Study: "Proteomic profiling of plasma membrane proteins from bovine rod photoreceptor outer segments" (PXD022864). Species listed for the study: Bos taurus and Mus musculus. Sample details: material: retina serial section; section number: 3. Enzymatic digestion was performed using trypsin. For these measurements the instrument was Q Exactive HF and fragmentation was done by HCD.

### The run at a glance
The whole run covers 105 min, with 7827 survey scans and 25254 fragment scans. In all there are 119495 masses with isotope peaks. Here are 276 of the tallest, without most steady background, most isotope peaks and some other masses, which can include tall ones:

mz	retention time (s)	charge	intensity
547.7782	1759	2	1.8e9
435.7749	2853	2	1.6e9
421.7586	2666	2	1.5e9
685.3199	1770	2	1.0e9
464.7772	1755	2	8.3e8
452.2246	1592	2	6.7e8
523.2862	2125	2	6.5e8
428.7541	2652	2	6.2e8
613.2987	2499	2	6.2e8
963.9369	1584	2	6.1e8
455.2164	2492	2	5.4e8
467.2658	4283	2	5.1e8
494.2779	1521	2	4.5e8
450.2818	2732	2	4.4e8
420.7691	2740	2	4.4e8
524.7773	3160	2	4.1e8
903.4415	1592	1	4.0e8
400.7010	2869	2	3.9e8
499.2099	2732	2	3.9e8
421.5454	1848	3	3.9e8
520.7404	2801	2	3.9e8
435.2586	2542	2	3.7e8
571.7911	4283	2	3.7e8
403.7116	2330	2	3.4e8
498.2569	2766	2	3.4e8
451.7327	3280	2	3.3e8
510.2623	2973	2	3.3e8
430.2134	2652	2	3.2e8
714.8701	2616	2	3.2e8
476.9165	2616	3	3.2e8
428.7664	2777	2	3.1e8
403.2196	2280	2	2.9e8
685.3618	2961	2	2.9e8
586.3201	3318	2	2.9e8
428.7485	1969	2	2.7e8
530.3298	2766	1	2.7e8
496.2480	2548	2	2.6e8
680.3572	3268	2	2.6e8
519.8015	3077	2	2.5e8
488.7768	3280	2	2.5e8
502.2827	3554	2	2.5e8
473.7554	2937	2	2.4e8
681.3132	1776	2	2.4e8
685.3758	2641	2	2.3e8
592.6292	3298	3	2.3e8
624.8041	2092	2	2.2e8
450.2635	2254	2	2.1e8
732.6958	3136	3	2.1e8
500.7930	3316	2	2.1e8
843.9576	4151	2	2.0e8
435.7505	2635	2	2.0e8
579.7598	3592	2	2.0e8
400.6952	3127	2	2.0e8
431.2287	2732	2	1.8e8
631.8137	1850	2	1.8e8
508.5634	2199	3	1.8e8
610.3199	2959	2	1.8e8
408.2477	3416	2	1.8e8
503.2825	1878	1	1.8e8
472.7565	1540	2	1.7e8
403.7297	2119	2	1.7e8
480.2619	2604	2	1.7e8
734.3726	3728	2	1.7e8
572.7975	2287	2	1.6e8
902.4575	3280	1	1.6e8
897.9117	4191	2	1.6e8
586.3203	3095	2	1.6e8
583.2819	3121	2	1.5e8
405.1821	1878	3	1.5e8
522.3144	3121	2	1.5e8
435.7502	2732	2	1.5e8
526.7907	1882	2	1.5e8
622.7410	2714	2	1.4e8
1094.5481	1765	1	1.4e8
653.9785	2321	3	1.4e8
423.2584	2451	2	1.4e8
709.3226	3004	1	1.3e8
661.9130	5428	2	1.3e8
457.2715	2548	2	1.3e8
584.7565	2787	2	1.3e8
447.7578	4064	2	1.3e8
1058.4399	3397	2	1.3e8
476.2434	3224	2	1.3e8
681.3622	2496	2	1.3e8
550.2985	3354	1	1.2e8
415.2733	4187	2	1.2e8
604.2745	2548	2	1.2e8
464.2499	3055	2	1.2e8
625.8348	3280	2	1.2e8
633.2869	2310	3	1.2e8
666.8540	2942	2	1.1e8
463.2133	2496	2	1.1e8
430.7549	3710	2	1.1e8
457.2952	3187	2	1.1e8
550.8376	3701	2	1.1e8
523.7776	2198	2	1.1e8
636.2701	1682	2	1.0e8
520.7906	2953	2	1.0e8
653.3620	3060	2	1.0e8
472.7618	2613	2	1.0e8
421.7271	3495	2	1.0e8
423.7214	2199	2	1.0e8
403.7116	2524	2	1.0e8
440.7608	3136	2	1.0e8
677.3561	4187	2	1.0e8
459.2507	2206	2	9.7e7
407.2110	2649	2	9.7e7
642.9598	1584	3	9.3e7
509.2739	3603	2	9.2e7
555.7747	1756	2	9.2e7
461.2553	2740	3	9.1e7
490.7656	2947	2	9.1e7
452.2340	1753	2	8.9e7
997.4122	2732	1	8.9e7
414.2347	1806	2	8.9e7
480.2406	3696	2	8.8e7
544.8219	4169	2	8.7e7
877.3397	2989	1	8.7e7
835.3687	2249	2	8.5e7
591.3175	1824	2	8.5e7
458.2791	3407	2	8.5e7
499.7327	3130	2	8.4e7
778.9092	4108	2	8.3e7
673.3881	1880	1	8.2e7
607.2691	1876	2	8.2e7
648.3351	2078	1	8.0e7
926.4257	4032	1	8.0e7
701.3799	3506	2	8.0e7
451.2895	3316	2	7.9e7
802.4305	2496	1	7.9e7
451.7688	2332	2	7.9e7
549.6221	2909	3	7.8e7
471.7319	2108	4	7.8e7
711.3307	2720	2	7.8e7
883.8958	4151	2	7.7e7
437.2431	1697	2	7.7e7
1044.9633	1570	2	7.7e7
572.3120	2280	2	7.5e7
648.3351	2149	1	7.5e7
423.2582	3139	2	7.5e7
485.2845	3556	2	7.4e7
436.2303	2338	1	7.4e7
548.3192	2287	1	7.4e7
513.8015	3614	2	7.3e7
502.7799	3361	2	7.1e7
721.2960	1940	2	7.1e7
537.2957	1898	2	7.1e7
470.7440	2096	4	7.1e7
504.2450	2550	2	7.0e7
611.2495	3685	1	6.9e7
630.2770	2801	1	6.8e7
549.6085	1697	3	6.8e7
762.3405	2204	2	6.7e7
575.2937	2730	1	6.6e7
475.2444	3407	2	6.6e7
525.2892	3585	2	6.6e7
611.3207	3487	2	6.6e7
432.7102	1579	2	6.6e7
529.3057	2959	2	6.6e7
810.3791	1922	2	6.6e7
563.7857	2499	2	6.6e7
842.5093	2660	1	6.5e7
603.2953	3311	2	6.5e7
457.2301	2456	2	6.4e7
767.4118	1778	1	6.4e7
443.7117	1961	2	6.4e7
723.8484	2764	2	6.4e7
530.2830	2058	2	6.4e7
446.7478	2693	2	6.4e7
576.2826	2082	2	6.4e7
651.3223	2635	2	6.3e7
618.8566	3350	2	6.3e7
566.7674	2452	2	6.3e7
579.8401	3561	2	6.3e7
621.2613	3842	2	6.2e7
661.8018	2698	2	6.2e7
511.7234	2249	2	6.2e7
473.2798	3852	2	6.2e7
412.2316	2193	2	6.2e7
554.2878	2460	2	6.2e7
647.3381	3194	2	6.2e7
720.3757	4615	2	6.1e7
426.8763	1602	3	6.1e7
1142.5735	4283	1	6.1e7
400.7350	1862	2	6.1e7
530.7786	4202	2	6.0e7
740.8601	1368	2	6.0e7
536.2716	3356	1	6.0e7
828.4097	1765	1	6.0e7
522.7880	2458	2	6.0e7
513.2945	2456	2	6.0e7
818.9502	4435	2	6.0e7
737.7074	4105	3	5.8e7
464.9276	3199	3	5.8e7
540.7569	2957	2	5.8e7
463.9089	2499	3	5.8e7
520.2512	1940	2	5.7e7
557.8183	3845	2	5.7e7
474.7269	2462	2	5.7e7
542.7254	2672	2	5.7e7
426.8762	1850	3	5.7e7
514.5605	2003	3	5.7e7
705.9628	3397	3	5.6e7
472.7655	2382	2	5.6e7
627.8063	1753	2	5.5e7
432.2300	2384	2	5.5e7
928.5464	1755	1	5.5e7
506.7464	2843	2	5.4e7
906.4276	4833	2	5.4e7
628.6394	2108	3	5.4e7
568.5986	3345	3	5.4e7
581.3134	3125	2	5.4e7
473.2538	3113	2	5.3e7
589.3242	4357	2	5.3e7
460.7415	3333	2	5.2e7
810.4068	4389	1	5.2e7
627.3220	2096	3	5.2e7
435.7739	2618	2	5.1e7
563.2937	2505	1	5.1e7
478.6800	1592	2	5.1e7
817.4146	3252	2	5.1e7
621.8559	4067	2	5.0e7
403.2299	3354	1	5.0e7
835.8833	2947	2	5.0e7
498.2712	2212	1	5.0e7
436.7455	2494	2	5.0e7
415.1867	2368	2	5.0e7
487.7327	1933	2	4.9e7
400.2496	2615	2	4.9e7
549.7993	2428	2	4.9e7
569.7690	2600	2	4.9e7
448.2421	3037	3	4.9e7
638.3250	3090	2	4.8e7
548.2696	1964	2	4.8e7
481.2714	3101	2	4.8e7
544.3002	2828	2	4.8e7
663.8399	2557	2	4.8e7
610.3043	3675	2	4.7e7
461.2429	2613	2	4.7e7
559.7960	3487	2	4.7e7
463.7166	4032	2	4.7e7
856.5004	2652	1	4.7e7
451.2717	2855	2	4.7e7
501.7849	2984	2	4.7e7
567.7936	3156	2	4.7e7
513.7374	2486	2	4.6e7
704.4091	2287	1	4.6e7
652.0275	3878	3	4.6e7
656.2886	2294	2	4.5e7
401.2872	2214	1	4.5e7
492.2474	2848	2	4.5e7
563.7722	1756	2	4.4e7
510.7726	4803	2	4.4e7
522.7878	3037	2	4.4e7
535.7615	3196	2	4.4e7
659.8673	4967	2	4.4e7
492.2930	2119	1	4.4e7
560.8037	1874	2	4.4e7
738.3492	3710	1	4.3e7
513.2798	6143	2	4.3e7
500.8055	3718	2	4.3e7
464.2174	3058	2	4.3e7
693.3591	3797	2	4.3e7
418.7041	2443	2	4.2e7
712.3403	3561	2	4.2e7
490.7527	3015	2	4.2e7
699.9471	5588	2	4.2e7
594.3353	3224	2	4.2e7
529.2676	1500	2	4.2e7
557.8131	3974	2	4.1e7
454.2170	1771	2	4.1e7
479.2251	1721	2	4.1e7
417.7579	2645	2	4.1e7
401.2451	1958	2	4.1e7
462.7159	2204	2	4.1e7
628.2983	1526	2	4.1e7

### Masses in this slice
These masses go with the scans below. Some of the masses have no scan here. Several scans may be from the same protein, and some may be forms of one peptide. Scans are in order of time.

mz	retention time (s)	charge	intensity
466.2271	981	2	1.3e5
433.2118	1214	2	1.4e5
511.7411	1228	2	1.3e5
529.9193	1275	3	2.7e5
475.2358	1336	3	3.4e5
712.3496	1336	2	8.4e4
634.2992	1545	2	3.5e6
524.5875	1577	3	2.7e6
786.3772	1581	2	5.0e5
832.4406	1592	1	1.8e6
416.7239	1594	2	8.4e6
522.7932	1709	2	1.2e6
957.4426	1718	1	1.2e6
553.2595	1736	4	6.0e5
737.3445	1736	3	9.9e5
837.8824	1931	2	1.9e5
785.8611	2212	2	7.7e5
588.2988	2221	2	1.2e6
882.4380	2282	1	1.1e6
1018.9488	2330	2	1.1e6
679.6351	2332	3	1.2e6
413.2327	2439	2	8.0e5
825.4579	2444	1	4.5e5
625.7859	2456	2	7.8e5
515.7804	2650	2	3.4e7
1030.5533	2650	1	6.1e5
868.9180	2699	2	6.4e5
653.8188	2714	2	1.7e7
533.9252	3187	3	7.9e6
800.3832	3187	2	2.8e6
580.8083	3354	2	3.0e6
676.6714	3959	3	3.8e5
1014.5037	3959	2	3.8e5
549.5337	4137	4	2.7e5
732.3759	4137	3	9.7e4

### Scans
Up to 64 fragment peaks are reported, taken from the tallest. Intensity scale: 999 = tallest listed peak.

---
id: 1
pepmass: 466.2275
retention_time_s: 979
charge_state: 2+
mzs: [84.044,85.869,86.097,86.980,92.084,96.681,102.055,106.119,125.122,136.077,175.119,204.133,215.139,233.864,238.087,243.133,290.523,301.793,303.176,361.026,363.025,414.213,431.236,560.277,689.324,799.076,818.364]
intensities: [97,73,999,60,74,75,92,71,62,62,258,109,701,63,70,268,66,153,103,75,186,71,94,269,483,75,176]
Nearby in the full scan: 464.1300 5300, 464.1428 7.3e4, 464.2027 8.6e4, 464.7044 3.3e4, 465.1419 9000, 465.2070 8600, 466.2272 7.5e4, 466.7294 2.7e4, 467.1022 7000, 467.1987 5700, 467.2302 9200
Peptide: LEEEQQR
Posterior probability: 99%
Interpreted peaks: 86.097 [immonium L/I]; 215.139 [a2]; 689.324 [y5]; 560.277 [y4]; 243.133 [b2]; 175.119 [y1]; 818.364 [y6]; 303.176 [y2]; 84.044 [immonium E-18]; 431.236 [y3]; 102.055 [immonium E]; 414.213 [y3-17]

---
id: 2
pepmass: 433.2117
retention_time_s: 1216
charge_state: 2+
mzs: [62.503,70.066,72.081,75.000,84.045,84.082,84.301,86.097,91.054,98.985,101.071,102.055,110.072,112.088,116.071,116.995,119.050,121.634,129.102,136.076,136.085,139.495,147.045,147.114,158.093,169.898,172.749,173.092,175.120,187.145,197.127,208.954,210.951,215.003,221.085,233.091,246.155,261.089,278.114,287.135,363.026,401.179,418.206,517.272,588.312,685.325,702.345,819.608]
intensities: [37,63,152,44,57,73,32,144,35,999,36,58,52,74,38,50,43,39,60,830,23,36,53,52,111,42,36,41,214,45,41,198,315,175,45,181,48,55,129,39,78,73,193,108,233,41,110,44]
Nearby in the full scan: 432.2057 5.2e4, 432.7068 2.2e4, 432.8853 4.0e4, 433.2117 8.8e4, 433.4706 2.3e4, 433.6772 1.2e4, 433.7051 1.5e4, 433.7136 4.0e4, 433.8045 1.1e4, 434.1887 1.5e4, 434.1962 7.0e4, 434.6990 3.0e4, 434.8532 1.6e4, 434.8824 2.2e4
Peptide: YNAVNER
Posterior probability: 99%
Interpreted peaks: 136.076 [immonium Y]; 588.312 [y5]; 175.120 [y1]; 418.206 [y3]; 72.081 [immonium V]; 278.114 [b2]; 158.093 [y1-17]; 702.345 [y6]; 517.272 [y4]; 112.088 [immonium R-17]; 401.179 [y3-17]; 102.055 [immonium E]; 84.045 [immonium E-18]; 261.089 [b2-17]; 685.325 [y6-17]; 287.135 [y2-17]

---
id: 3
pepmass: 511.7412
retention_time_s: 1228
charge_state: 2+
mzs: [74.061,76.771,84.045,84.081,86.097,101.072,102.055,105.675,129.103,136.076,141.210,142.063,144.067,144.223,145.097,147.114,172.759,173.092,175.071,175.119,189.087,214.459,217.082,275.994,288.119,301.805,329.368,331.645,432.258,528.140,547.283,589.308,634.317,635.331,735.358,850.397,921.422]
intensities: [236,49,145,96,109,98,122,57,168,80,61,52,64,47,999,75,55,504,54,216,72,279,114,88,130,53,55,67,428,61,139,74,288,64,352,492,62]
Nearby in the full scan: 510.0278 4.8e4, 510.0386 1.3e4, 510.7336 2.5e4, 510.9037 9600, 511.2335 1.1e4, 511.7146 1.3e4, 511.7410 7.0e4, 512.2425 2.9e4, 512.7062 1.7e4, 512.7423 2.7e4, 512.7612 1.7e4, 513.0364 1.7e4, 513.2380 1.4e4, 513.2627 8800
Peptide: TADTSDGSLR
Posterior probability: 99%
Interpreted peaks: 145.097 [a2]; 173.092 [b2]; 850.397 [y8]; 432.258 [y4]; 735.358 [y7]; 634.317 [y6]; 74.061 [a1]; 175.119 [y1]; 547.283 [y5]; 288.119 [b3]; 217.082 [int. DT]; 86.097 [immonium L/I]; 189.087 [int. TS]; 921.422 [y9]

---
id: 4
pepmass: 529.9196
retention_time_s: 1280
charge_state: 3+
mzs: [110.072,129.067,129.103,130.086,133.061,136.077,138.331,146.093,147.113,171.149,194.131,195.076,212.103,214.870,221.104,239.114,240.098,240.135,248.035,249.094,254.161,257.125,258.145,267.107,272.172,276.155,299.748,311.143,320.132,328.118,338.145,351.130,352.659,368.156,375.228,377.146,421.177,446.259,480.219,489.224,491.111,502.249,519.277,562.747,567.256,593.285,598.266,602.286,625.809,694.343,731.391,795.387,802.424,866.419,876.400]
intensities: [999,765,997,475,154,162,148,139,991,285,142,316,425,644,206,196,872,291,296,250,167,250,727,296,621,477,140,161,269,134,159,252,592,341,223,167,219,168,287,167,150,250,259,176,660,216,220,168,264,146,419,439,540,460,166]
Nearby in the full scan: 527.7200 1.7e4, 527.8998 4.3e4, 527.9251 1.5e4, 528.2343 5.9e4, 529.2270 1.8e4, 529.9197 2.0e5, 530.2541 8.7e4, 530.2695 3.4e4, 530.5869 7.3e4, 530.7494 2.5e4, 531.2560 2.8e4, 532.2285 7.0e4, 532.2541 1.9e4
Peptide: QQQAEHATTM(+15.99)AVEK
Posterior probability: 99%
Interpreted peaks: 110.072 [immonium H]; 129.103 [y1-18]; 147.113 [y1]; 240.098 [b2-17]; 258.145 [y2-18]; 567.256 [b5-18]; 352.659 [b6-18^2]; 802.424 [y8-64]; 276.155 [y2]; 130.086 [y1-17]; 866.419 [y8]; 795.387 [y7]; 731.391 [y7-64]; 368.156 [b3-17]; 267.107 [int. EH]; 320.132 [int. AEH-18]; 502.249 [y9^2]; 257.125 [b2]; 375.228 [y3]; 598.266 [b11-18^2]; 421.177 [int. ATTM(+15.99)]; 593.285 [y5]; 239.114 [b2-18]; 562.747 [b10-18^2]; 602.286 [y11^2]; 446.259 [y4]; 489.224 [b9-18^2]; 876.400 [b8-18]; 338.145 [int. AEH]; 694.343 [y6]

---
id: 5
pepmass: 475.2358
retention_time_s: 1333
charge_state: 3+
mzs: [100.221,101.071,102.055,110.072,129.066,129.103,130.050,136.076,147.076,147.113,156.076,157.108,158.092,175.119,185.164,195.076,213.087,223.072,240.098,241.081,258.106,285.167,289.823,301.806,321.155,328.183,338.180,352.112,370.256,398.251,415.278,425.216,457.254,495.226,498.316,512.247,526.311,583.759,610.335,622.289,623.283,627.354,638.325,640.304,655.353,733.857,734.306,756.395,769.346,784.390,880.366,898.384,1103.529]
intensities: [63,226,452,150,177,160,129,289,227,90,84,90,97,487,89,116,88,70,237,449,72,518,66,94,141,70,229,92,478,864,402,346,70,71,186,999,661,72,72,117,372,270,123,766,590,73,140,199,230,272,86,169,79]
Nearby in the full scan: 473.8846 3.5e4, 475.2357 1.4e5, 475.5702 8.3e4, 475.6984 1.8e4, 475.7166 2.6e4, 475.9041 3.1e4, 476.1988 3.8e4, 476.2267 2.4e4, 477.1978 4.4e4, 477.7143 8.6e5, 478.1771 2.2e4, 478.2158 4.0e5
Peptide: RQLQEEQSSYR
Posterior probability: 99%
Interpreted peaks: 512.247 [y4]; 398.251 [b3]; 640.304 [y5]; 526.311 [b4]; 655.353 [b5]; 285.167 [b2]; 175.119 [y1]; 370.256 [a3]; 102.055 [immonium E]; 623.283 [y5-17]; 425.216 [y3]; 136.076 [immonium Y]; 784.390 [b6]; 627.354 [a5]; 240.098 [int. QE-18]; 769.346 [y6]; 338.180 [y2]; 101.071 [immonium Q]; 756.395 [a6]; 498.316 [a4]; 898.384 [y7]; 321.155 [y2-17]; 638.325 [b5-17]; 622.289 [y5-18]; 158.092 [y1-17]; 157.108 [y1-18]; 880.366 [y7-18]; 258.106 [int. QE]; 495.226 [y4-17]; 328.183 [b5^2]

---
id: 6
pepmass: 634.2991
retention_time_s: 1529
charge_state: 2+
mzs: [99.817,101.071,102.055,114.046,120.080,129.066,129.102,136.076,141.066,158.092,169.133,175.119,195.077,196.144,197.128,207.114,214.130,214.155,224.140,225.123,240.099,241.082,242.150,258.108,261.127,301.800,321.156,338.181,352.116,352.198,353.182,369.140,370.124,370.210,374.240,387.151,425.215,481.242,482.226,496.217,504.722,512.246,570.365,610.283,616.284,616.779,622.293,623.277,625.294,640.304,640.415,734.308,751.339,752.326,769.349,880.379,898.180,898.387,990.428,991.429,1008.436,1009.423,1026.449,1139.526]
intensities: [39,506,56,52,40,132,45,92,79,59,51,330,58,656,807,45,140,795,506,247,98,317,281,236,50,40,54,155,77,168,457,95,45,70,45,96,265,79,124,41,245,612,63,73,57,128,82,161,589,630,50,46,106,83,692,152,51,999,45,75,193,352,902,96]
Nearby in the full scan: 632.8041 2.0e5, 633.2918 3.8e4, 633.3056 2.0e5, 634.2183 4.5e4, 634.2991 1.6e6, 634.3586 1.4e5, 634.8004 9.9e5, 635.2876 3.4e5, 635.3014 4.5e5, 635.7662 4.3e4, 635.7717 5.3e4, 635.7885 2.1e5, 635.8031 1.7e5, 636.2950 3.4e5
Compared with scan 5, the neutral mass is about 156.10 Da lighter. Shared peaks include that scan's y1, y2, y3, y4, y5, y6 and y7. Shifted by that mass: scan 5's b3 to 242.150 (b2 here), b4 to 370.210 (b3 here).
Peptide: QLQEEQSSYR
Posterior probability: 99%
Interpreted peaks: 898.387 [y7]; 1026.449 [y8]; 214.155 [a2]; 769.349 [y6]; 640.304 [y5]; 512.246 [y4]; 625.294 [precursor-18^2]; 224.140 [b2-18]; 101.071 [a1]; 353.182 [b3-17]; 1009.423 [y8-17]; 175.119 [y1]; 242.150 [b2]; 425.215 [y3]; 225.123 [b2-17]; 504.722 [y8-18^2]; 258.108 [int. QE]; 1008.436 [y8-18]; 352.198 [b3-18]; 623.277 [y5-17]; 338.181 [y2]; 880.379 [y7-18]; 482.226 [b4-17]; 751.339 [y6-18]; 240.099 [int. QE-18]; 1139.526 [y9]; 387.151 [int. QEE]; 369.140 [int. QEE-18]; 136.076 [immonium Y]; 752.326 [y6-17]; 622.293 [y5-18]; 481.242 [b4-18]; 610.283 [b5-18]; 370.210 [b3]; 158.092 [y1-17]; 102.055 [immonium E]; 321.156 [y2-17]

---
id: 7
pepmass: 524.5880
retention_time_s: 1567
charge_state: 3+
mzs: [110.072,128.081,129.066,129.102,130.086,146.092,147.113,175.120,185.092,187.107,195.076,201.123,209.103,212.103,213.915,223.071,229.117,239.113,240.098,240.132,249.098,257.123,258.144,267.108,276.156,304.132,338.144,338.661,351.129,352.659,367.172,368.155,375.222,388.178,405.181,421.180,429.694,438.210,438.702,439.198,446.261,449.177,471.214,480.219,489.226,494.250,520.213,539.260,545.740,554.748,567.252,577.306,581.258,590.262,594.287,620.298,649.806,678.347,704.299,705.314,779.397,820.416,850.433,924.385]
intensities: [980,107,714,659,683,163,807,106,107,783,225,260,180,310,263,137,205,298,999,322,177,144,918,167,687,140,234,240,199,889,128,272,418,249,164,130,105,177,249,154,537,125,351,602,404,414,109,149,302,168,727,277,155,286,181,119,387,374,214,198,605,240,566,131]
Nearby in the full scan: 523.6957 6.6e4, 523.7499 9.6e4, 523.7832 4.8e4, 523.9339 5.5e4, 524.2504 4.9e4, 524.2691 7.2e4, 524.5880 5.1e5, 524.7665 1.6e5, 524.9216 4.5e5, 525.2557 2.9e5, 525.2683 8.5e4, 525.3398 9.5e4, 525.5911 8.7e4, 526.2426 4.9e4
Against scan 4, this peptide measures about 15.99 Da lighter. The peaks in common include scan 4's b2, y1, y2, y3 and y4. Moved by the same mass, divided by the ion's charge: that scan's y6 to 678.347, y7 to 779.397, y8 to 850.433, y9^2 to 494.250, y11^2 to 594.287.
Peptide: QQQAEHATTMAVEK
Posterior probability: 99%
Interpreted peaks: 240.098 [b2-17]; 110.072 [immonium H]; 258.144 [y2-18]; 352.659 [b6-18^2]; 147.113 [y1]; 567.252 [b5-18]; 276.156 [y2]; 130.086 [y1-17]; 129.102 [y1-18]; 779.397 [y7]; 850.433 [y8]; 446.261 [y4]; 375.222 [y3]; 494.250 [y9^2]; 489.226 [b9-18^2]; 649.806 [y12-17^2]; 678.347 [y6]; 239.113 [b2-18]; 590.262 [b11-18^2]; 577.306 [y5]; 368.155 [b3-17]; 201.123 [int. VE-28]; 388.178 [b7-18^2]; 438.702 [b8-18^2]; 338.144 [int. AEH]; 229.117 [int. VE]; 594.287 [y11^2]; 209.103 [int. HA]; 249.098 [int. EH-18]; 438.210 [b4-18]; 554.748 [b10-18^2]; 267.108 [int. EH]; 405.181 [int. ATTM]; 439.198 [b4-17]; 257.123 [b2]; 304.132 [int. TMA]; 367.172 [b3-18]

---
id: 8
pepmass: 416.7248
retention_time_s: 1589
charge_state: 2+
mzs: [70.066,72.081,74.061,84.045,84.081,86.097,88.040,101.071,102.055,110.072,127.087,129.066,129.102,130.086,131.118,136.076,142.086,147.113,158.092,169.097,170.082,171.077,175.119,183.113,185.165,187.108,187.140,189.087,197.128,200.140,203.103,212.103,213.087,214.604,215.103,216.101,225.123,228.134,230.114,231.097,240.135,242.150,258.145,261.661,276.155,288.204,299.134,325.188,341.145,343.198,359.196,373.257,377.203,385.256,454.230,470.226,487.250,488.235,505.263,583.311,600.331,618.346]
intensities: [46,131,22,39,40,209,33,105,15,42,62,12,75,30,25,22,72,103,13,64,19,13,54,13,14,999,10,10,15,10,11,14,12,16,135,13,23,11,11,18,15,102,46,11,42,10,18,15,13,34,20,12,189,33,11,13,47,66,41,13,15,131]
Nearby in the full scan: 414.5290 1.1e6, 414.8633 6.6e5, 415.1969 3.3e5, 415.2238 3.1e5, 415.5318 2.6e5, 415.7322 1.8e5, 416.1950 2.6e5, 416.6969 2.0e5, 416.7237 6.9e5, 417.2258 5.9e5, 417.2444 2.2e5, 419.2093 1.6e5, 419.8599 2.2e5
Peptide: DVLQTEK
Posterior probability: 99%
Interpreted peaks: 187.108 [a2]; 86.097 [immonium L/I]; 377.203 [y3]; 215.103 [b2]; 618.346 [y5]; 72.081 [immonium V]; 101.071 [immonium Q]; 147.113 [y1]; 242.150 [int. LQ]; 129.102 [y1-18]; 488.235 [y4-17]; 487.250 [y4-18]; 258.145 [y2-18]; 276.155 [y2]; 505.263 [y4]; 84.081 [immonium K-17]; 84.045 [immonium E-18]; 343.198 [int. LQT]; 88.040 [a1]; 130.086 [y1-17]; 74.061 [immonium T]; 359.196 [y3-18]; 231.097 [int. TE]; 325.188 [int. LQT-18]; 102.055 [immonium E]; 600.331 [y5-18]; 212.103 [int. QT-18]; 213.087 [int. TE-18]; 203.103 [int. TE-28]; 230.114 [int. QT]

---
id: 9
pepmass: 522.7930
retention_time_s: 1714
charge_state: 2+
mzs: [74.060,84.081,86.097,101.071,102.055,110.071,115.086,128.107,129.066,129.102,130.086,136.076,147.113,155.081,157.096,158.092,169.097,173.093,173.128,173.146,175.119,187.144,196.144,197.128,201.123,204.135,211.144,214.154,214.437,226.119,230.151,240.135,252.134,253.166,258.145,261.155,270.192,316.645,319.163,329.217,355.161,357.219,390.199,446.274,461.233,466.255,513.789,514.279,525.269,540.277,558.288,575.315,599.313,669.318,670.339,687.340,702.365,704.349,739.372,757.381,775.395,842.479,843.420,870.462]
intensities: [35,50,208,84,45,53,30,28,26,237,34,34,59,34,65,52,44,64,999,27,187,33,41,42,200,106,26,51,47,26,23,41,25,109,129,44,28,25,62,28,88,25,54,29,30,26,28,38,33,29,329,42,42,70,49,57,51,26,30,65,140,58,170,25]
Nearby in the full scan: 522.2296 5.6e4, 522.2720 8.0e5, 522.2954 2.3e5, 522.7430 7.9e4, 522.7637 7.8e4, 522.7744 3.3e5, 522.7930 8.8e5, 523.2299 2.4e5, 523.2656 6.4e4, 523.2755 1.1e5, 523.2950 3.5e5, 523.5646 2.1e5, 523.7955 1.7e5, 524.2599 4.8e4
Peptide: LRAEEASLR
Posterior probability: 99%
Interpreted peaks: 558.288 [y5-17]; 86.097 [immonium L/I]; 175.119 [y1]; 775.395 [y7]; 253.166 [b2-17]; 757.381 [b7]; 687.340 [y6-17]; 158.092 [y1-17]; 670.339 [b6]; 102.055 [immonium E]; 575.315 [y5]; 599.313 [b5]; 514.279 [precursor-17^2]; 739.372 [b7-18]; 446.274 [y4]; 513.789 [precursor-18^2]; 270.192 [b2]; 466.255 [y8^2]; 704.349 [y6]; 357.219 [y3-18]; 870.462 [b8]

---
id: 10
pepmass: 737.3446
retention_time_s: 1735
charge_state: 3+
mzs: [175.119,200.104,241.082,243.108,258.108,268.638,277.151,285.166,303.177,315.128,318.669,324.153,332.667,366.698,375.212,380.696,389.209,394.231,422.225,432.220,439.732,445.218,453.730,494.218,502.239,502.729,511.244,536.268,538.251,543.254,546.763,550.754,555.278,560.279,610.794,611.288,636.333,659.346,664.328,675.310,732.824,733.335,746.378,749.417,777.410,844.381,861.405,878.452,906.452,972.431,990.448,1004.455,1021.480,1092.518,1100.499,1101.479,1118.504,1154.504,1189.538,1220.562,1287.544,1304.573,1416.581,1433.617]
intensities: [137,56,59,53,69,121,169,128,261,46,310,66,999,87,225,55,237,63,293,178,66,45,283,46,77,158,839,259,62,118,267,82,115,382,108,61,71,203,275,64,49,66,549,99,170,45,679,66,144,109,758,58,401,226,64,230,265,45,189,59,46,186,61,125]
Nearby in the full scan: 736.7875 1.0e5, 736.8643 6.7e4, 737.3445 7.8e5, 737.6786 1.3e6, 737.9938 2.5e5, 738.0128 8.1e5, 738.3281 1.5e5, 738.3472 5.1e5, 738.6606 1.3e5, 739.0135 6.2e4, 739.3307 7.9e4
Peptide: RQHNQLEDAQEDSVQEGAR
Posterior probability: 99%
Interpreted peaks: 332.667 [b5^2]; 511.244 [b8^2]; 990.448 [y9]; 861.405 [y8]; 746.378 [y7]; 1021.480 [b8]; 560.279 [y5]; 422.225 [b3]; 453.730 [b7^2]; 664.328 [b5]; 546.763 [b9^2]; 1118.504 [y10]; 303.177 [y3]; 536.268 [b4]; 389.209 [b6^2]; 1101.479 [y10-17]; 1092.518 [b9]; 659.346 [y6]; 1189.538 [y11]; 1304.573 [y12]; 432.220 [y4]; 777.410 [b6]; 502.729 [b8-17^2]; 906.452 [b7]; 175.119 [y1]; 285.166 [b2]; 1433.617 [y13]; 268.638 [b4^2]; 543.254 [y5-17]; 972.431 [y9-18]; 610.794 [b10^2]; 749.417 [a6]; 550.754 [y10-18^2]; 502.239 [b8-18^2]; 636.333 [a5]; 258.108 [int. QE]; 324.153 [b5-17^2]; 878.452 [a7]; 1100.499 [y10-18]; 675.310 [b11^2]; 394.231 [a3]; 538.251 [b9-17^2]; 1416.581 [y13-17]; 1004.455 [b8-17]; 200.104 [int. AQ]; 380.696 [b6-17^2]; 243.108 [int. NQ]; 732.824 [b12^2]; 1287.544 [y12-17]; 315.128 [int. DAQ]; 445.218 [b7-17^2]; 844.381 [y8-17]

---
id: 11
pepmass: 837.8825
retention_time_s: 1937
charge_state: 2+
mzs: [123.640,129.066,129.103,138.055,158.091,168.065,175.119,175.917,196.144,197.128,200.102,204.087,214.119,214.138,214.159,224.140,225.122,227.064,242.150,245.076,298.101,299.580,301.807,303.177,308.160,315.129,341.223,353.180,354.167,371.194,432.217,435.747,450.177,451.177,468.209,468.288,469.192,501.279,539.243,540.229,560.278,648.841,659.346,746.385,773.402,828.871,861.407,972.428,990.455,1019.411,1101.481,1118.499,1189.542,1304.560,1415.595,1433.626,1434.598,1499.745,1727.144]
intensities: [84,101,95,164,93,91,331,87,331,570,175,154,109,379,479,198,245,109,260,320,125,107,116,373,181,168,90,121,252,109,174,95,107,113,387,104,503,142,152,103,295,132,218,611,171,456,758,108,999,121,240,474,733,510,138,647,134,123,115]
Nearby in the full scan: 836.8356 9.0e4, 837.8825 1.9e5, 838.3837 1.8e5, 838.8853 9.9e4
Compared with scan 10, the neutral mass is about 535.26 Da lighter. Shared peaks include that scan's y6, y7, y8, y9, y10, y11, y12 and y13. Moved by the same mass: that scan's b6 to 242.150 (b2 here), b7 to 371.194 (b3 here).
Peptide: QLEDAQEDSVQEGAR
Posterior probability: 99%
Interpreted peaks: 990.455 [y9]; 861.407 [y8]; 1189.542 [y11]; 1433.626 [y13]; 746.385 [y7]; 1304.560 [y12]; 469.192 [b4-17]; 214.159 [a2]; 1118.499 [y10]; 828.871 [precursor-18^2]; 468.209 [b4-18]; 303.177 [y3]; 175.119 [y1]; 245.076 [int. ED]; 560.278 [y5]; 242.150 [b2]; 354.167 [b3-17]; 225.122 [b2-17]; 1101.481 [y10-17]; 659.346 [y6]; 224.140 [b2-18]; 200.102 [int. AQ]; 432.217 [y4]; 315.129 [int. DAQ]; 539.243 [b5-18]; 1415.595 [y13-18]; 353.180 [b3-18]; 371.194 [b3]; 227.064 [int. ED-18]; 972.428 [y9-18]; 540.229 [b5-17]; 129.066 [int. GA]; 158.091 [y1-17]

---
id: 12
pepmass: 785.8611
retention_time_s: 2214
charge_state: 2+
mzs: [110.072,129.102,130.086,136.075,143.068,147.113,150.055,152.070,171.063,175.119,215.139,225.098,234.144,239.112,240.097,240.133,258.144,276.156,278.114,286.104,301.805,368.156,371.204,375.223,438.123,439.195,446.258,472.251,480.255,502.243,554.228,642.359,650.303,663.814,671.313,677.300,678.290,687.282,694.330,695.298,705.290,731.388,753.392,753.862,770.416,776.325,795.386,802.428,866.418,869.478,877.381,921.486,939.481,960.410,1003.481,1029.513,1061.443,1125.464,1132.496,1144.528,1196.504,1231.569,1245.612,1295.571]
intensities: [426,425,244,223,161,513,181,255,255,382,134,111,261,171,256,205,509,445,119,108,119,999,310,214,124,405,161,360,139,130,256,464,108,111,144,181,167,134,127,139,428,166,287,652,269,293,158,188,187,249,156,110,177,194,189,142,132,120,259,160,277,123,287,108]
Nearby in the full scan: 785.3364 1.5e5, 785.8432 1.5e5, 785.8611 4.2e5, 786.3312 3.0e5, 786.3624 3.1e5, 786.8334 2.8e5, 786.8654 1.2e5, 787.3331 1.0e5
Relative to scan 4, the neutral mass is about 17.03 Da lighter. The peaks in common include scan 4's y1, y2, y3, y4, y7, y8 and y9^2. Shifted by that mass: scan 4's b2 to 240.097.
Peptide: (-17.03)-QQQAEHATTM(+15.99)AVEK
Posterior probability: 99%
Interpreted peaks: 368.156 [b3]; 753.862 [precursor-64^2]; 147.113 [y1]; 258.144 [y2-18]; 276.156 [y2]; 705.290 [b6]; 110.072 [immonium H]; 129.102 [y1-18]; 439.195 [b4]; 776.325 [b7]; 1196.504 [b11]; 1132.496 [b11-64]; 240.097 [b2]; 554.228 [b10-18^2]; 130.086 [y1-17]; 375.223 [y3]; 960.410 [b9-18]; 1003.481 [y9]; 802.428 [y8-64]; 866.418 [y8]; 677.300 [a6]; 939.481 [y9-64]; 731.388 [y7-64]; 446.258 [y4]; 795.386 [y7]; 877.381 [b8]; 687.282 [b6-18]; 502.243 [y9^2]; 1231.569 [b12-64]; 1125.464 [b10]; 1295.571 [b12]

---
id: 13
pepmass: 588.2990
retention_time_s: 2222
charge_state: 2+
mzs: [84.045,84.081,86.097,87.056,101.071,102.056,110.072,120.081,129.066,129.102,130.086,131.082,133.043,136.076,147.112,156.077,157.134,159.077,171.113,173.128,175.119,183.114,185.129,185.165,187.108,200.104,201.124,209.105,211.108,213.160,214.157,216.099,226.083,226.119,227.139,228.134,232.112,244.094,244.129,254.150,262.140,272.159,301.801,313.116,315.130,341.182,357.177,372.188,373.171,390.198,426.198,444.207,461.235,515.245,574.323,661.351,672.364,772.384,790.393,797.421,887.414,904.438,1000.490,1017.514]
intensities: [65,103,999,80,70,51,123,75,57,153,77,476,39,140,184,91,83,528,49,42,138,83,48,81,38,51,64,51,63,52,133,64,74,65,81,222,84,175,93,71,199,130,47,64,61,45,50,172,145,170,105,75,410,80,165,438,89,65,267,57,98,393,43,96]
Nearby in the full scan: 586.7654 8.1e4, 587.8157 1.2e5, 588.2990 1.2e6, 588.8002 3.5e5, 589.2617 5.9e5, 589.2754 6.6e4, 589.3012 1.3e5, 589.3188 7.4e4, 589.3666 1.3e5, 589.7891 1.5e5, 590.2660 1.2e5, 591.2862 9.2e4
Peptide: SALNESLAQDK
Posterior probability: 99%
Interpreted peaks: 86.097 [immonium L/I]; 159.077 [b2]; 131.082 [a2]; 661.351 [y6]; 461.235 [y4]; 904.438 [y8]; 790.393 [y7]; 228.134 [int. LN]; 262.140 [y2]; 147.112 [y1]; 244.094 [int. NE]; 372.188 [y3-18]; 390.198 [y3]; 574.323 [y5]; 129.102 [y1-18]; 373.171 [y3-17]; 272.159 [b3]; 84.081 [immonium K-17]; 887.414 [y8-17]; 1017.514 [y9]; 244.129 [y2-18]; 157.134 [int. AL-28]; 183.114 [int. SL-18]; 87.056 [immonium N]; 515.245 [b5]; 130.086 [y1-17]; 444.207 [y4-17]; 226.083 [int. NE-18]; 254.150 [b3-18]; 101.071 [immonium Q]; 84.045 [immonium E-18]; 772.384 [y7-18]; 216.099 [int. NE-28]; 201.124 [int. SL]; 315.130 [int. AQD]; 102.056 [immonium E]; 200.104 [int. AQ]; 357.177 [int. LNE]; 185.129 [int. AL]; 1000.490 [y9-17]; 173.128 [int. SL-28]

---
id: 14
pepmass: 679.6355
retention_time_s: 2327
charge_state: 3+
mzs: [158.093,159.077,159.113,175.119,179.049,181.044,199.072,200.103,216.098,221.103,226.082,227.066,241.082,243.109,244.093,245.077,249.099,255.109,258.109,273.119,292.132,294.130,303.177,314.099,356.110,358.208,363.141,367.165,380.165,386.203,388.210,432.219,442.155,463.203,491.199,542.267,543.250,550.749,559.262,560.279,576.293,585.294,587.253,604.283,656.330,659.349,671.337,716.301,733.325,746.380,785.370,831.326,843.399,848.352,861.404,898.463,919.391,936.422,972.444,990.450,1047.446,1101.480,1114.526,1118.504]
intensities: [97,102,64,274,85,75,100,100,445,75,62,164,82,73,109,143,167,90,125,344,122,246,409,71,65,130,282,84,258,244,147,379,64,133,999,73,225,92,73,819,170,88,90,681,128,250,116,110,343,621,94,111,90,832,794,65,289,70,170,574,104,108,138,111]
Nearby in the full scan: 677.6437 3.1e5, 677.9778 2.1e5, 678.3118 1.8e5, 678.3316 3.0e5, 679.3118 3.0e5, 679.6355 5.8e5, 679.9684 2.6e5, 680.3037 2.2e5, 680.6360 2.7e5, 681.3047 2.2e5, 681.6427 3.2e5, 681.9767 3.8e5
Against scan 10, the neutral mass is about 173.13 Da lighter. Recurring here: that scan's y3, y4, y5, y6, y7, y8, y9 and y10. Moved by the same mass: scan 10's b3 to 249.099 (b2 here), b4 to 363.141 (b3 here), b5 to 491.199 (b4 here), b6 to 604.283 (b5 here), b7 to 733.325 (b6 here).
Peptide: (-17.03)-QHNQLEDAQEDSVQEGAR
Posterior probability: 99%
Interpreted peaks: 491.199 [b4]; 848.352 [b7]; 560.279 [y5]; 861.404 [y8]; 604.283 [b5]; 746.380 [y7]; 990.450 [y9]; 303.177 [y3]; 432.219 [y4]; 733.325 [b6]; 919.391 [b8]; 363.141 [b3]; 175.119 [y1]; 380.165 [int. HNQ]; 659.349 [y6]; 294.130 [b5-17^2]; 543.250 [y5-17]; 576.293 [a5]; 972.444 [y9-18]; 249.099 [b2]; 227.066 [int. ED-18]; 245.077 [int. ED]; 463.203 [a4]; 258.109 [int. QE]; 1118.504 [y10]; 831.326 [b7-17]; 716.301 [b6-17]; 1101.480 [y10-17]; 1047.446 [b9]; 200.103 [int. AQ]; 158.093 [y1-17]; 550.749 [y10-18^2]; 587.253 [b5-17]; 843.399 [y8-18]; 367.165 [b6^2]; 221.103 [a2]; 243.109 [int. NQ]; 542.267 [y5-18]

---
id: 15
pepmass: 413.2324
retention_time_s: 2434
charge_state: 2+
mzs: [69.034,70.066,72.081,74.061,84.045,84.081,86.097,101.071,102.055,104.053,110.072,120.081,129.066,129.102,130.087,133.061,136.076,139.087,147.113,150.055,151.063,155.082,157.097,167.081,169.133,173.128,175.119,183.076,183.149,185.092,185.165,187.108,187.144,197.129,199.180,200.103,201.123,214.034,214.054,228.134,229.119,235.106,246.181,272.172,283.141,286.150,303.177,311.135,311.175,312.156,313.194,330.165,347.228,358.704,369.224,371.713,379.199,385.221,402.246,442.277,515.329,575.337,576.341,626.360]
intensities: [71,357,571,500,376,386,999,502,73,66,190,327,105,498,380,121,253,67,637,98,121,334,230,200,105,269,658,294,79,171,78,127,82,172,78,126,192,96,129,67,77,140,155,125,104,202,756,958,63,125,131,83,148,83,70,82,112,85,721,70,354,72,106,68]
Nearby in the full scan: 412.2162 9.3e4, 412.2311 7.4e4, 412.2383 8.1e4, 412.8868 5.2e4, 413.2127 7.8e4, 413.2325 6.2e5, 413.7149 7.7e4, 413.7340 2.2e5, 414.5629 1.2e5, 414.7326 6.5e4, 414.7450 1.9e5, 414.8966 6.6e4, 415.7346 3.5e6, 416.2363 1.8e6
Peptide: (-17.03)-QAQLVQR
Posterior probability: 98%
Interpreted peaks: 86.097 [immonium L/I]; 311.135 [b3]; 303.177 [y2]; 402.246 [y3]; 175.119 [y1]; 72.081 [immonium V]; 101.071 [immonium Q]; 84.045 [a1]; 515.329 [y4]; 155.082 [a2]; 183.076 [b2]; 286.150 [y2-17]; 200.103 [int. AQ]; 283.141 [a3]; 385.221 [y3-17]; 626.360 [y5-17]; 228.134 [int. VQ]

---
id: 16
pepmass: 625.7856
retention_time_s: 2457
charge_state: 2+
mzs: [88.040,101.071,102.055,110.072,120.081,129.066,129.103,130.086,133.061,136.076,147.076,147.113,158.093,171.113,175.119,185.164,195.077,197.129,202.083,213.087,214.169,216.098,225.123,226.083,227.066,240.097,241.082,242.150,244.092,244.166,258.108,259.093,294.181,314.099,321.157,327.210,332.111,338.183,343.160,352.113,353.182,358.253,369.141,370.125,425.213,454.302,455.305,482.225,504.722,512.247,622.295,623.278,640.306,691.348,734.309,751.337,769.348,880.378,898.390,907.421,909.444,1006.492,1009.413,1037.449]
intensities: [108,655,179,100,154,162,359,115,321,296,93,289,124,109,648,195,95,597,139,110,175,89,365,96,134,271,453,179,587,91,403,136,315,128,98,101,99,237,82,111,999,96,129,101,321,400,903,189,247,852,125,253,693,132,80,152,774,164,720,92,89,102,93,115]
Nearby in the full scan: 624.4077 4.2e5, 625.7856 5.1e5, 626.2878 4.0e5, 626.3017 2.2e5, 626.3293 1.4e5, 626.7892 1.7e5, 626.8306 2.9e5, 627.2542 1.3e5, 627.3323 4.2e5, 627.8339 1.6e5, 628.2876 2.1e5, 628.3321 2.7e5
Against scan 6, this peptide measures about 17.03 Da lighter. Recurring here: that scan's y1, y2, y3, y4, y5, y6 and y7. Shifted by that mass: that scan's b2 to 225.123, b3 to 353.182.
Peptide: (-17.03)-QLQEEQSSYR
Posterior probability: 99%
Interpreted peaks: 353.182 [b3]; 512.247 [y4]; 769.348 [y6]; 898.390 [y7]; 640.306 [y5]; 101.071 [immonium Q]; 175.119 [y1]; 197.129 [a2]; 241.082 [int. EE-18]; 258.108 [int. QE]; 225.123 [b2]; 425.213 [y3]; 136.076 [immonium Y]; 240.097 [int. QE-18]; 623.278 [y5-17]; 504.722 [y8-18^2]; 338.183 [y2]; 482.225 [b4]; 102.055 [immonium E]; 242.150 [int. LQ]; 880.378 [y7-18]; 751.337 [y6-18]; 259.093 [int. EE]; 622.295 [y5-18]; 158.093 [y1-17]; 321.157 [y2-17]; 1009.413 [y8-17]; 216.098 [int. QS]

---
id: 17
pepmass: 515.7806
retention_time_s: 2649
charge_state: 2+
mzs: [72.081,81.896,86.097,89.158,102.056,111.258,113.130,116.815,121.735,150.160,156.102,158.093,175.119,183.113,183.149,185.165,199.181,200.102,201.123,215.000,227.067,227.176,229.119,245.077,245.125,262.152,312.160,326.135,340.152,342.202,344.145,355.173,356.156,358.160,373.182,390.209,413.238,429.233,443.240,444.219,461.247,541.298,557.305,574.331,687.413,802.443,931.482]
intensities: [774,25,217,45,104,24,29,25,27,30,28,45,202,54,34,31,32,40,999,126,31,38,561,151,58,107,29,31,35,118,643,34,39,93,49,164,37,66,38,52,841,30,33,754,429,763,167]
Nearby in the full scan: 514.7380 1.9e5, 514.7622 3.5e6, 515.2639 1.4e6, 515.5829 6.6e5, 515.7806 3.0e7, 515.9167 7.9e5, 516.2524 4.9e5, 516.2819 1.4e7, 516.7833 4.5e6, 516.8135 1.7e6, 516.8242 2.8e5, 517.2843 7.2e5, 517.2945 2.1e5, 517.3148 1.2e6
Peptide: VEDLLAQSR
Posterior probability: 99%
Interpreted peaks: 201.123 [a2]; 461.247 [y4]; 72.081 [immonium V]; 802.443 [y7]; 574.331 [y5]; 344.145 [b3]; 229.119 [b2]; 687.413 [y6]; 86.097 [immonium L/I]; 175.119 [y1]; 931.482 [y8]; 390.209 [y3]; 245.077 [int. ED]; 342.202 [int. DLL]; 262.152 [y2]; 102.056 [immonium E]; 358.160 [int. EDL]; 245.125 [y2-17]; 444.219 [y4-17]; 373.182 [y3-17]; 158.093 [y1-17]; 200.102 [int. AQ]; 443.240 [y4-18]; 227.176 [int. LL]; 413.238 [int. DLLA]; 340.152 [int. EDL-18]; 557.305 [y5-17]; 199.181 [int. LL-28]; 326.135 [b3-18]; 227.067 [int. ED-18]

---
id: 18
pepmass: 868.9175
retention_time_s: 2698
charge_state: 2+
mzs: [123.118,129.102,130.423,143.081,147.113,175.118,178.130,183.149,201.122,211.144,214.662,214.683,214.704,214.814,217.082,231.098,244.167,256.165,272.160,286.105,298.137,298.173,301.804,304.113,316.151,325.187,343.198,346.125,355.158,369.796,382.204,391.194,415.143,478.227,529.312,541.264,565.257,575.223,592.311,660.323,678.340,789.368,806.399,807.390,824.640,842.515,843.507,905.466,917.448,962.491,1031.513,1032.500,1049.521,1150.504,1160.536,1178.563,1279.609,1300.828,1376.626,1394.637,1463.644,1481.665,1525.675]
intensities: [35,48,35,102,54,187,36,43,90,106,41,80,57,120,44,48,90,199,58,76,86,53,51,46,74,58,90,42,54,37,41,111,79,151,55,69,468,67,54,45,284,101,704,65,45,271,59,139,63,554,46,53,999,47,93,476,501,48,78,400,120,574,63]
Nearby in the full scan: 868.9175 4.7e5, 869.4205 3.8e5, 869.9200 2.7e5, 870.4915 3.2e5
Peptide: AALSDTESGVQLSSSER
Posterior probability: 99%
Interpreted peaks: 1049.521 [y10]; 806.399 [y7]; 1481.665 [y14]; 962.491 [y9]; 1279.609 [y12]; 1178.563 [y11]; 565.257 [y5]; 1394.637 [y13]; 678.340 [y6]; 256.165 [b3]; 175.118 [y1]; 478.227 [y4]; 905.466 [y8]; 391.194 [y3]; 143.081 [b2]; 789.368 [y7-17]; 201.122 [int. LS]; 343.198 [b4]; 298.137 [int. LSD-18]; 1376.626 [y13-18]; 286.105 [int. SDT-18]; 316.151 [int. LSD]; 541.264 [b6-18]; 272.160 [int. ALS]; 325.187 [b4-18]; 1032.500 [y10-17]; 231.098 [int. TE]; 1031.513 [y10-18]; 304.113 [int. SDT]; 660.323 [y6-18]; 217.082 [int. DT]; 346.125 [int. DTE]

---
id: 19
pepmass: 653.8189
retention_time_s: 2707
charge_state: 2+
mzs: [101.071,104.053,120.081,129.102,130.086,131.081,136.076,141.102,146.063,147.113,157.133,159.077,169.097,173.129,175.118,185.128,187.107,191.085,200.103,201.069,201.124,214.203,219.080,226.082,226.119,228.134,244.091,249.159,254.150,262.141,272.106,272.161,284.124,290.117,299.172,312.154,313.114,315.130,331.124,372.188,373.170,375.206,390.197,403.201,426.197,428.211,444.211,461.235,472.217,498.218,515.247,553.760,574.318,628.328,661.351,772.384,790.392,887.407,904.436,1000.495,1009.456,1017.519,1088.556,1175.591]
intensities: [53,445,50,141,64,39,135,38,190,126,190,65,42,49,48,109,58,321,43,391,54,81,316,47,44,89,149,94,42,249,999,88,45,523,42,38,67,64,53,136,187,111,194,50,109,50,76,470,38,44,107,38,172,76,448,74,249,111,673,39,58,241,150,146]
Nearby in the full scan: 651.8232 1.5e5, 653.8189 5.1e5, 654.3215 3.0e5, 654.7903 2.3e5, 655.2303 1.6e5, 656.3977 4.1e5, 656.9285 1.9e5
Relative to scan 13, the neutral mass is about 131.04 Da heavier. Recurring here: that scan's y2, y3, y4, y5, y6, y7, y8 and y9. Shifted by that mass: scan 13's b2 to 290.117 (b3 here), b3 to 403.201 (b4 here).
Peptide: MSALNESLAQDK
Posterior probability: 99%
Interpreted peaks: 272.106 [b3-18]; 904.436 [y8]; 290.117 [b3]; 461.235 [y4]; 661.351 [y6]; 104.053 [immonium M]; 201.069 [b2-18]; 191.085 [a2]; 219.080 [b2]; 262.141 [y2]; 790.392 [y7]; 1017.519 [y9]; 390.197 [y3]; 157.133 [int. AL-28]; 373.170 [y3-17]; 574.318 [y5]; 1088.556 [y10]; 244.091 [int. NE]; 1175.591 [y11]; 129.102 [y1-18]; 372.188 [y3-18]; 147.113 [y1]; 887.407 [y8-17]; 375.206 [a4]; 185.128 [int. AL]; 228.134 [int. LN]; 272.161 [int. SAL]; 444.211 [y4-17]; 772.384 [y7-18]; 313.114 [int. NES-18]; 159.077 [int. SA]; 130.086 [y1-17]; 315.130 [int. AQD]; 201.124 [int. SL]; 101.071 [immonium Q]; 331.124 [int. NES]; 428.211 [int. ALNE]; 403.201 [b4]; 173.129 [int. SL-28]; 226.082 [int. NE-18]; 200.103 [int. AQ]; 299.172 [int. ALN]; 254.150 [int. SAL-18]; 131.081 [int. SA-28]; 1000.495 [y9-17]

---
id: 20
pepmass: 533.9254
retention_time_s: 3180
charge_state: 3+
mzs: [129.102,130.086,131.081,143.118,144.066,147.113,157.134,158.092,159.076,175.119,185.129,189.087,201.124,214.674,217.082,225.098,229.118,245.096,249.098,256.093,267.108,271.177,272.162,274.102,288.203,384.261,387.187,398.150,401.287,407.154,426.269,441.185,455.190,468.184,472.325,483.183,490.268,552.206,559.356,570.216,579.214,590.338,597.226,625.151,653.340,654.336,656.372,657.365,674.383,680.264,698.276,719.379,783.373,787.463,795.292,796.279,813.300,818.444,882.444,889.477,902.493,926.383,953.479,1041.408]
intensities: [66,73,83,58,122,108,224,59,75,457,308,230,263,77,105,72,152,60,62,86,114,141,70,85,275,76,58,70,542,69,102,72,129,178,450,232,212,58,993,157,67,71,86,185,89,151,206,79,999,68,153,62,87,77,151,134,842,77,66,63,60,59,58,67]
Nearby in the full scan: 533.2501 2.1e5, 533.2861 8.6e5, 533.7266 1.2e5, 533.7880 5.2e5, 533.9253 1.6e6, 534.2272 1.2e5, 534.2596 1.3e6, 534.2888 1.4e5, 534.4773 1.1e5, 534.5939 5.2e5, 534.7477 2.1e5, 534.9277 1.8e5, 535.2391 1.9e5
Peptide: DTEHSQDLDSALLR
Posterior probability: 99%
Interpreted peaks: 674.383 [y6]; 559.356 [y5]; 813.300 [b7]; 401.287 [y3]; 175.119 [y1]; 472.325 [y4]; 185.129 [int. AL]; 288.203 [y2]; 201.124 [int. DL-28]; 483.183 [b4]; 189.087 [a2]; 157.134 [int. AL-28]; 656.372 [y6-18]; 468.184 [int. HSQD]; 570.216 [b5]; 698.276 [b6]; 229.118 [int. DL]; 795.292 [b7-18]; 271.177 [y2-17]; 796.279 [b7-17]; 455.190 [a4]; 267.108 [int. EH]; 217.082 [b2]; 256.093 [int. DSA-18]; 274.102 [int. DSA]; 131.081 [int. SA-28]; 787.463 [y7]; 384.261 [y3-17]; 159.076 [int. SA]; 225.098 [int. HS]; 272.162 [int. SAL]; 398.150 [b7-18^2]; 407.154 [b7^2]; 680.264 [b6-18]; 1041.408 [b9]; 249.098 [int. EH-18]; 902.493 [y8]; 158.092 [y1-17]; 926.383 [b8]; 387.187 [int. LDSA]; 552.206 [b5-18]

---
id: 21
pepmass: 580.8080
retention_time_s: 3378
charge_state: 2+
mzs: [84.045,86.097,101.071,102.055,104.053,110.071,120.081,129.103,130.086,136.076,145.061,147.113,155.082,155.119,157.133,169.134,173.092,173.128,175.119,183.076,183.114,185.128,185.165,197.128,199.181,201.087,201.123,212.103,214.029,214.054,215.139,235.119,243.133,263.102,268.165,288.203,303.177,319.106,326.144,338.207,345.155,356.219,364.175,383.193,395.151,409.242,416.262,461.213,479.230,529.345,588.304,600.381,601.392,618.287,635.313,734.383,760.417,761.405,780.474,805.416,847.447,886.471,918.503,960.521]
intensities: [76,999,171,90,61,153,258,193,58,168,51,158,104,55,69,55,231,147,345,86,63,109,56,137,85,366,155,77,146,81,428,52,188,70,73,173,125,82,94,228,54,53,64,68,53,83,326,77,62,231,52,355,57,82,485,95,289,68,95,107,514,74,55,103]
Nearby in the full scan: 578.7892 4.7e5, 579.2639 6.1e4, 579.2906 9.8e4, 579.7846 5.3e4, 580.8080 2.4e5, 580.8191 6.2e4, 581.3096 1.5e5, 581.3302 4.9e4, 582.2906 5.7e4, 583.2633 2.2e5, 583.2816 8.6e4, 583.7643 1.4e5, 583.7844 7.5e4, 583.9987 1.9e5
Peptide: EALSC(+57.02)AILQR
Posterior probability: 99%
Interpreted peaks: 86.097 [immonium L/I]; 847.447 [y7]; 201.087 [b2]; 600.381 [y5]; 175.119 [y1]; 416.262 [y3]; 760.417 [y6]; 173.092 [a2]; 529.345 [y4]; 101.071 [immonium Q]; 201.123 [int. LS]; 173.128 [int. LS-28]; 303.177 [y2]; 185.128 [int. AL]; 960.521 [y8]; 102.055 [a1]; 183.076 [b2-18]; 319.106 [int. SC(+57.02)A]; 84.045 [immonium E-18]; 157.133 [int. AL-28]; 383.193 [b4-18]; 183.114 [int. LS-18]

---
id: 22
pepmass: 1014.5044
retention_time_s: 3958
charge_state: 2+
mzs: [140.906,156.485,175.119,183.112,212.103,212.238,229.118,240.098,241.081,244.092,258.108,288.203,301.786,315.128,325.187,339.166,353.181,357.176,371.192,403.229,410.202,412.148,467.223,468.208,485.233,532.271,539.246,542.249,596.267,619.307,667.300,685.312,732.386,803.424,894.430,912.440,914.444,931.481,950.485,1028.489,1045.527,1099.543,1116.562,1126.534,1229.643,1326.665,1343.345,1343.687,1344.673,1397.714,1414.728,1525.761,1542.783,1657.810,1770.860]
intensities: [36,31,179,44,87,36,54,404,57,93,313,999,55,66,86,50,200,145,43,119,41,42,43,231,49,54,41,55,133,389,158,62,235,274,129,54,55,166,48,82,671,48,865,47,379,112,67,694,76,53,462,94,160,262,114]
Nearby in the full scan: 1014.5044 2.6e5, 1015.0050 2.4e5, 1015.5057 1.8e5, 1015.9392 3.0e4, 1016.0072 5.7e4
Peptide: EQLDQANLANQALSEDIR
Posterior probability: 99%
Interpreted peaks: 288.203 [y2]; 1116.562 [y10]; 1343.687 [y12]; 1045.527 [y9]; 1414.728 [y13]; 240.098 [b2-18]; 619.307 [y5]; 1229.643 [y11]; 258.108 [b2]; 803.424 [y7]; 1657.810 [y15]; 732.386 [y6]; 468.208 [b4-18]; 353.181 [b3-18]; 175.119 [y1]; 931.481 [y8]; 1542.783 [y14]; 667.300 [b6-18]; 357.176 [int. QLD]; 596.267 [b5-18]; 894.430 [b8-18]; 403.229 [y3]; 1326.665 [y12-17]; 1525.761 [y14-17]; 244.092 [int. DQ]; 1028.489 [y9-17]; 315.128 [int. DQA]; 685.312 [b6]; 241.081 [b2-17]; 229.118 [int. LD]; 912.440 [b8]; 532.271 [y4]; 485.233 [int. QLDQ]; 1099.543 [y10-17]; 371.192 [b3]

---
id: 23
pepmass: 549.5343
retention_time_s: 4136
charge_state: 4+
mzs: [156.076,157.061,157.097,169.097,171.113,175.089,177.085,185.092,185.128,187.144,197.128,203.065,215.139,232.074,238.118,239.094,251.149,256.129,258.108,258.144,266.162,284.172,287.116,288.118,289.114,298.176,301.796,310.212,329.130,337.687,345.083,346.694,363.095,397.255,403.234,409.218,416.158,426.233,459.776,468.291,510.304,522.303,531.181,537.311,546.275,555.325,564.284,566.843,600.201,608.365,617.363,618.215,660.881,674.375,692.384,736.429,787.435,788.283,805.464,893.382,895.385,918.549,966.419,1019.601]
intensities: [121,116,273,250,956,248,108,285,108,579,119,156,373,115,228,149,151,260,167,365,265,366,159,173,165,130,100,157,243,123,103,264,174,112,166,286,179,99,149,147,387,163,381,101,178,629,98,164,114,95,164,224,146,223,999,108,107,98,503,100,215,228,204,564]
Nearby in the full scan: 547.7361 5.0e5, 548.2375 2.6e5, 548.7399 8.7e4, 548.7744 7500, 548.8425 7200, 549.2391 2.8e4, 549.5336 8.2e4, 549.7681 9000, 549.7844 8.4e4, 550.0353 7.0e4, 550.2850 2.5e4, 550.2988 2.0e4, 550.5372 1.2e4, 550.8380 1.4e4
Peptide: GLSPAC(+57.02)SDSSTLTLIHSALHK
Posterior probability: 99%
Interpreted peaks: 692.384 [y6]; 171.113 [b2]; 555.325 [y5]; 187.144 [int. TL-28]; 1019.601 [y9]; 805.464 [y7]; 510.304 [y9^2]; 531.181 [int. PAC(+57.02)SD]; 215.139 [int. TL]; 284.172 [y2]; 258.144 [b3]; 409.218 [int. IHSA]; 185.092 [int. SP]; 157.097 [int. SP-28]; 266.162 [y2-18]; 346.694 [y6^2]; 256.129 [int. SPA]; 169.097 [int. PA]; 238.118 [int. SPA-18]; 918.549 [y8]; 618.215 [int. PAC(+57.02)SDS]; 674.375 [y6-18]; 416.158 [int. SPAC(+57.02)]; 363.095 [int. C(+57.02)SD]; 403.234 [y7^2]; 617.363 [y11^2]; 566.843 [y10^2]; 203.065 [int. SD]; 251.149 [int. IH]; 459.776 [y8^2]; 468.291 [y4]; 660.881 [y12^2]; 298.176 [int. LSP]; 337.687 [y6-18^2]; 197.128 [int. TL-18]; 232.074 [int. AC(+57.02)]; 397.255 [y3]; 185.128 [int. AL]; 345.083 [int. C(+57.02)SD-18]; 537.311 [y5-18]; 426.233 [b5]; 608.365 [y11-18^2]

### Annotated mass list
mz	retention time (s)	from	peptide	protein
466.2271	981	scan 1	LEEEQQR	Crocc (or a close relative)
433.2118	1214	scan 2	YNAVNER	Crocc
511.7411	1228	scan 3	TADTSDGSLR	Crocc
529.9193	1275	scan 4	QQQAEHATTM(+15.99)AVEK	Crocc
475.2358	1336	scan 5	RQLQEEQSSYR	Crocc
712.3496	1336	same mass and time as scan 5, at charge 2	RQLQEEQSSYR	Crocc
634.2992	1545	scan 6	QLQEEQSSYR	Crocc
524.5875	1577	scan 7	QQQAEHATTMAVEK	Crocc
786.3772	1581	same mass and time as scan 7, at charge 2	QQQAEHATTMAVEK	Crocc
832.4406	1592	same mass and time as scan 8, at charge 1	DVLQTEK	Crocc
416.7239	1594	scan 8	DVLQTEK	Crocc
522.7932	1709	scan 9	LRAEEASLR	Crocc
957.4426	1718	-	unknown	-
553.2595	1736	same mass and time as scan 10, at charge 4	RQHNQLEDAQEDSVQEGAR	Crocc
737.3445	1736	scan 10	RQHNQLEDAQEDSVQEGAR	Crocc
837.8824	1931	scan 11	QLEDAQEDSVQEGAR	Crocc
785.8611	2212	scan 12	(-17.03)-QQQAEHATTM(+15.99)AVEK	Crocc
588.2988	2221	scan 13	SALNESLAQDK	Crocc
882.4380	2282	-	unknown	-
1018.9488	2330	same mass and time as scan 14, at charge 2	(-17.03)-QHNQLEDAQEDSVQEGAR	Crocc
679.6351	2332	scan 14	(-17.03)-QHNQLEDAQEDSVQEGAR	Crocc
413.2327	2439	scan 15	(-17.03)-QAQLVQR	Crocc
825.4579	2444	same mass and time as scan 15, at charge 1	(-17.03)-QAQLVQR	Crocc
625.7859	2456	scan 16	(-17.03)-QLQEEQSSYR	Crocc
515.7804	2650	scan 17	VEDLLAQSR	Crocc
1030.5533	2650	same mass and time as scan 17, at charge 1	VEDLLAQSR	Crocc
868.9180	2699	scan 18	AALSDTESGVQLSSSER	Crocc
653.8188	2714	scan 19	MSALNESLAQDK	Crocc
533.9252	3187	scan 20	DTEHSQDLDSALLR	Crocc
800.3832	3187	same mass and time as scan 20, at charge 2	DTEHSQDLDSALLR	Crocc
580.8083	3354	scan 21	EALSC(+57.02)AILQR	Crocc
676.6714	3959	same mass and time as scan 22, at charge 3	EQLDQANLANQALSEDIR	Crocc
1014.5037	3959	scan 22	EQLDQANLANQALSEDIR	Crocc
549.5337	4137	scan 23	GLSPAC(+57.02)SDSSTLTLIHSALHK	Crocc
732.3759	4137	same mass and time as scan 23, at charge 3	GLSPAC(+57.02)SDSSTLTLIHSALHK	Crocc

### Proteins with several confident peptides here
- Scans 1, 2, 3, 4, 5, 6, 7, 8, 9, 10, 11, 12, 13, 14, 15, 16, 17, 18, 19, 20, 21, 22 and 23: 20 peptides of Rootletin (Crocc, Q8CJ40). These scans cover residues 95-103, 113-119, 148-158, 171-177, 210-230, 243-260, 461-487, 511-531, 639-657, 688-704, 728-736, 742-753 and 774-787 of its 2009 residues. 1 of the peptides could also come from a close relative.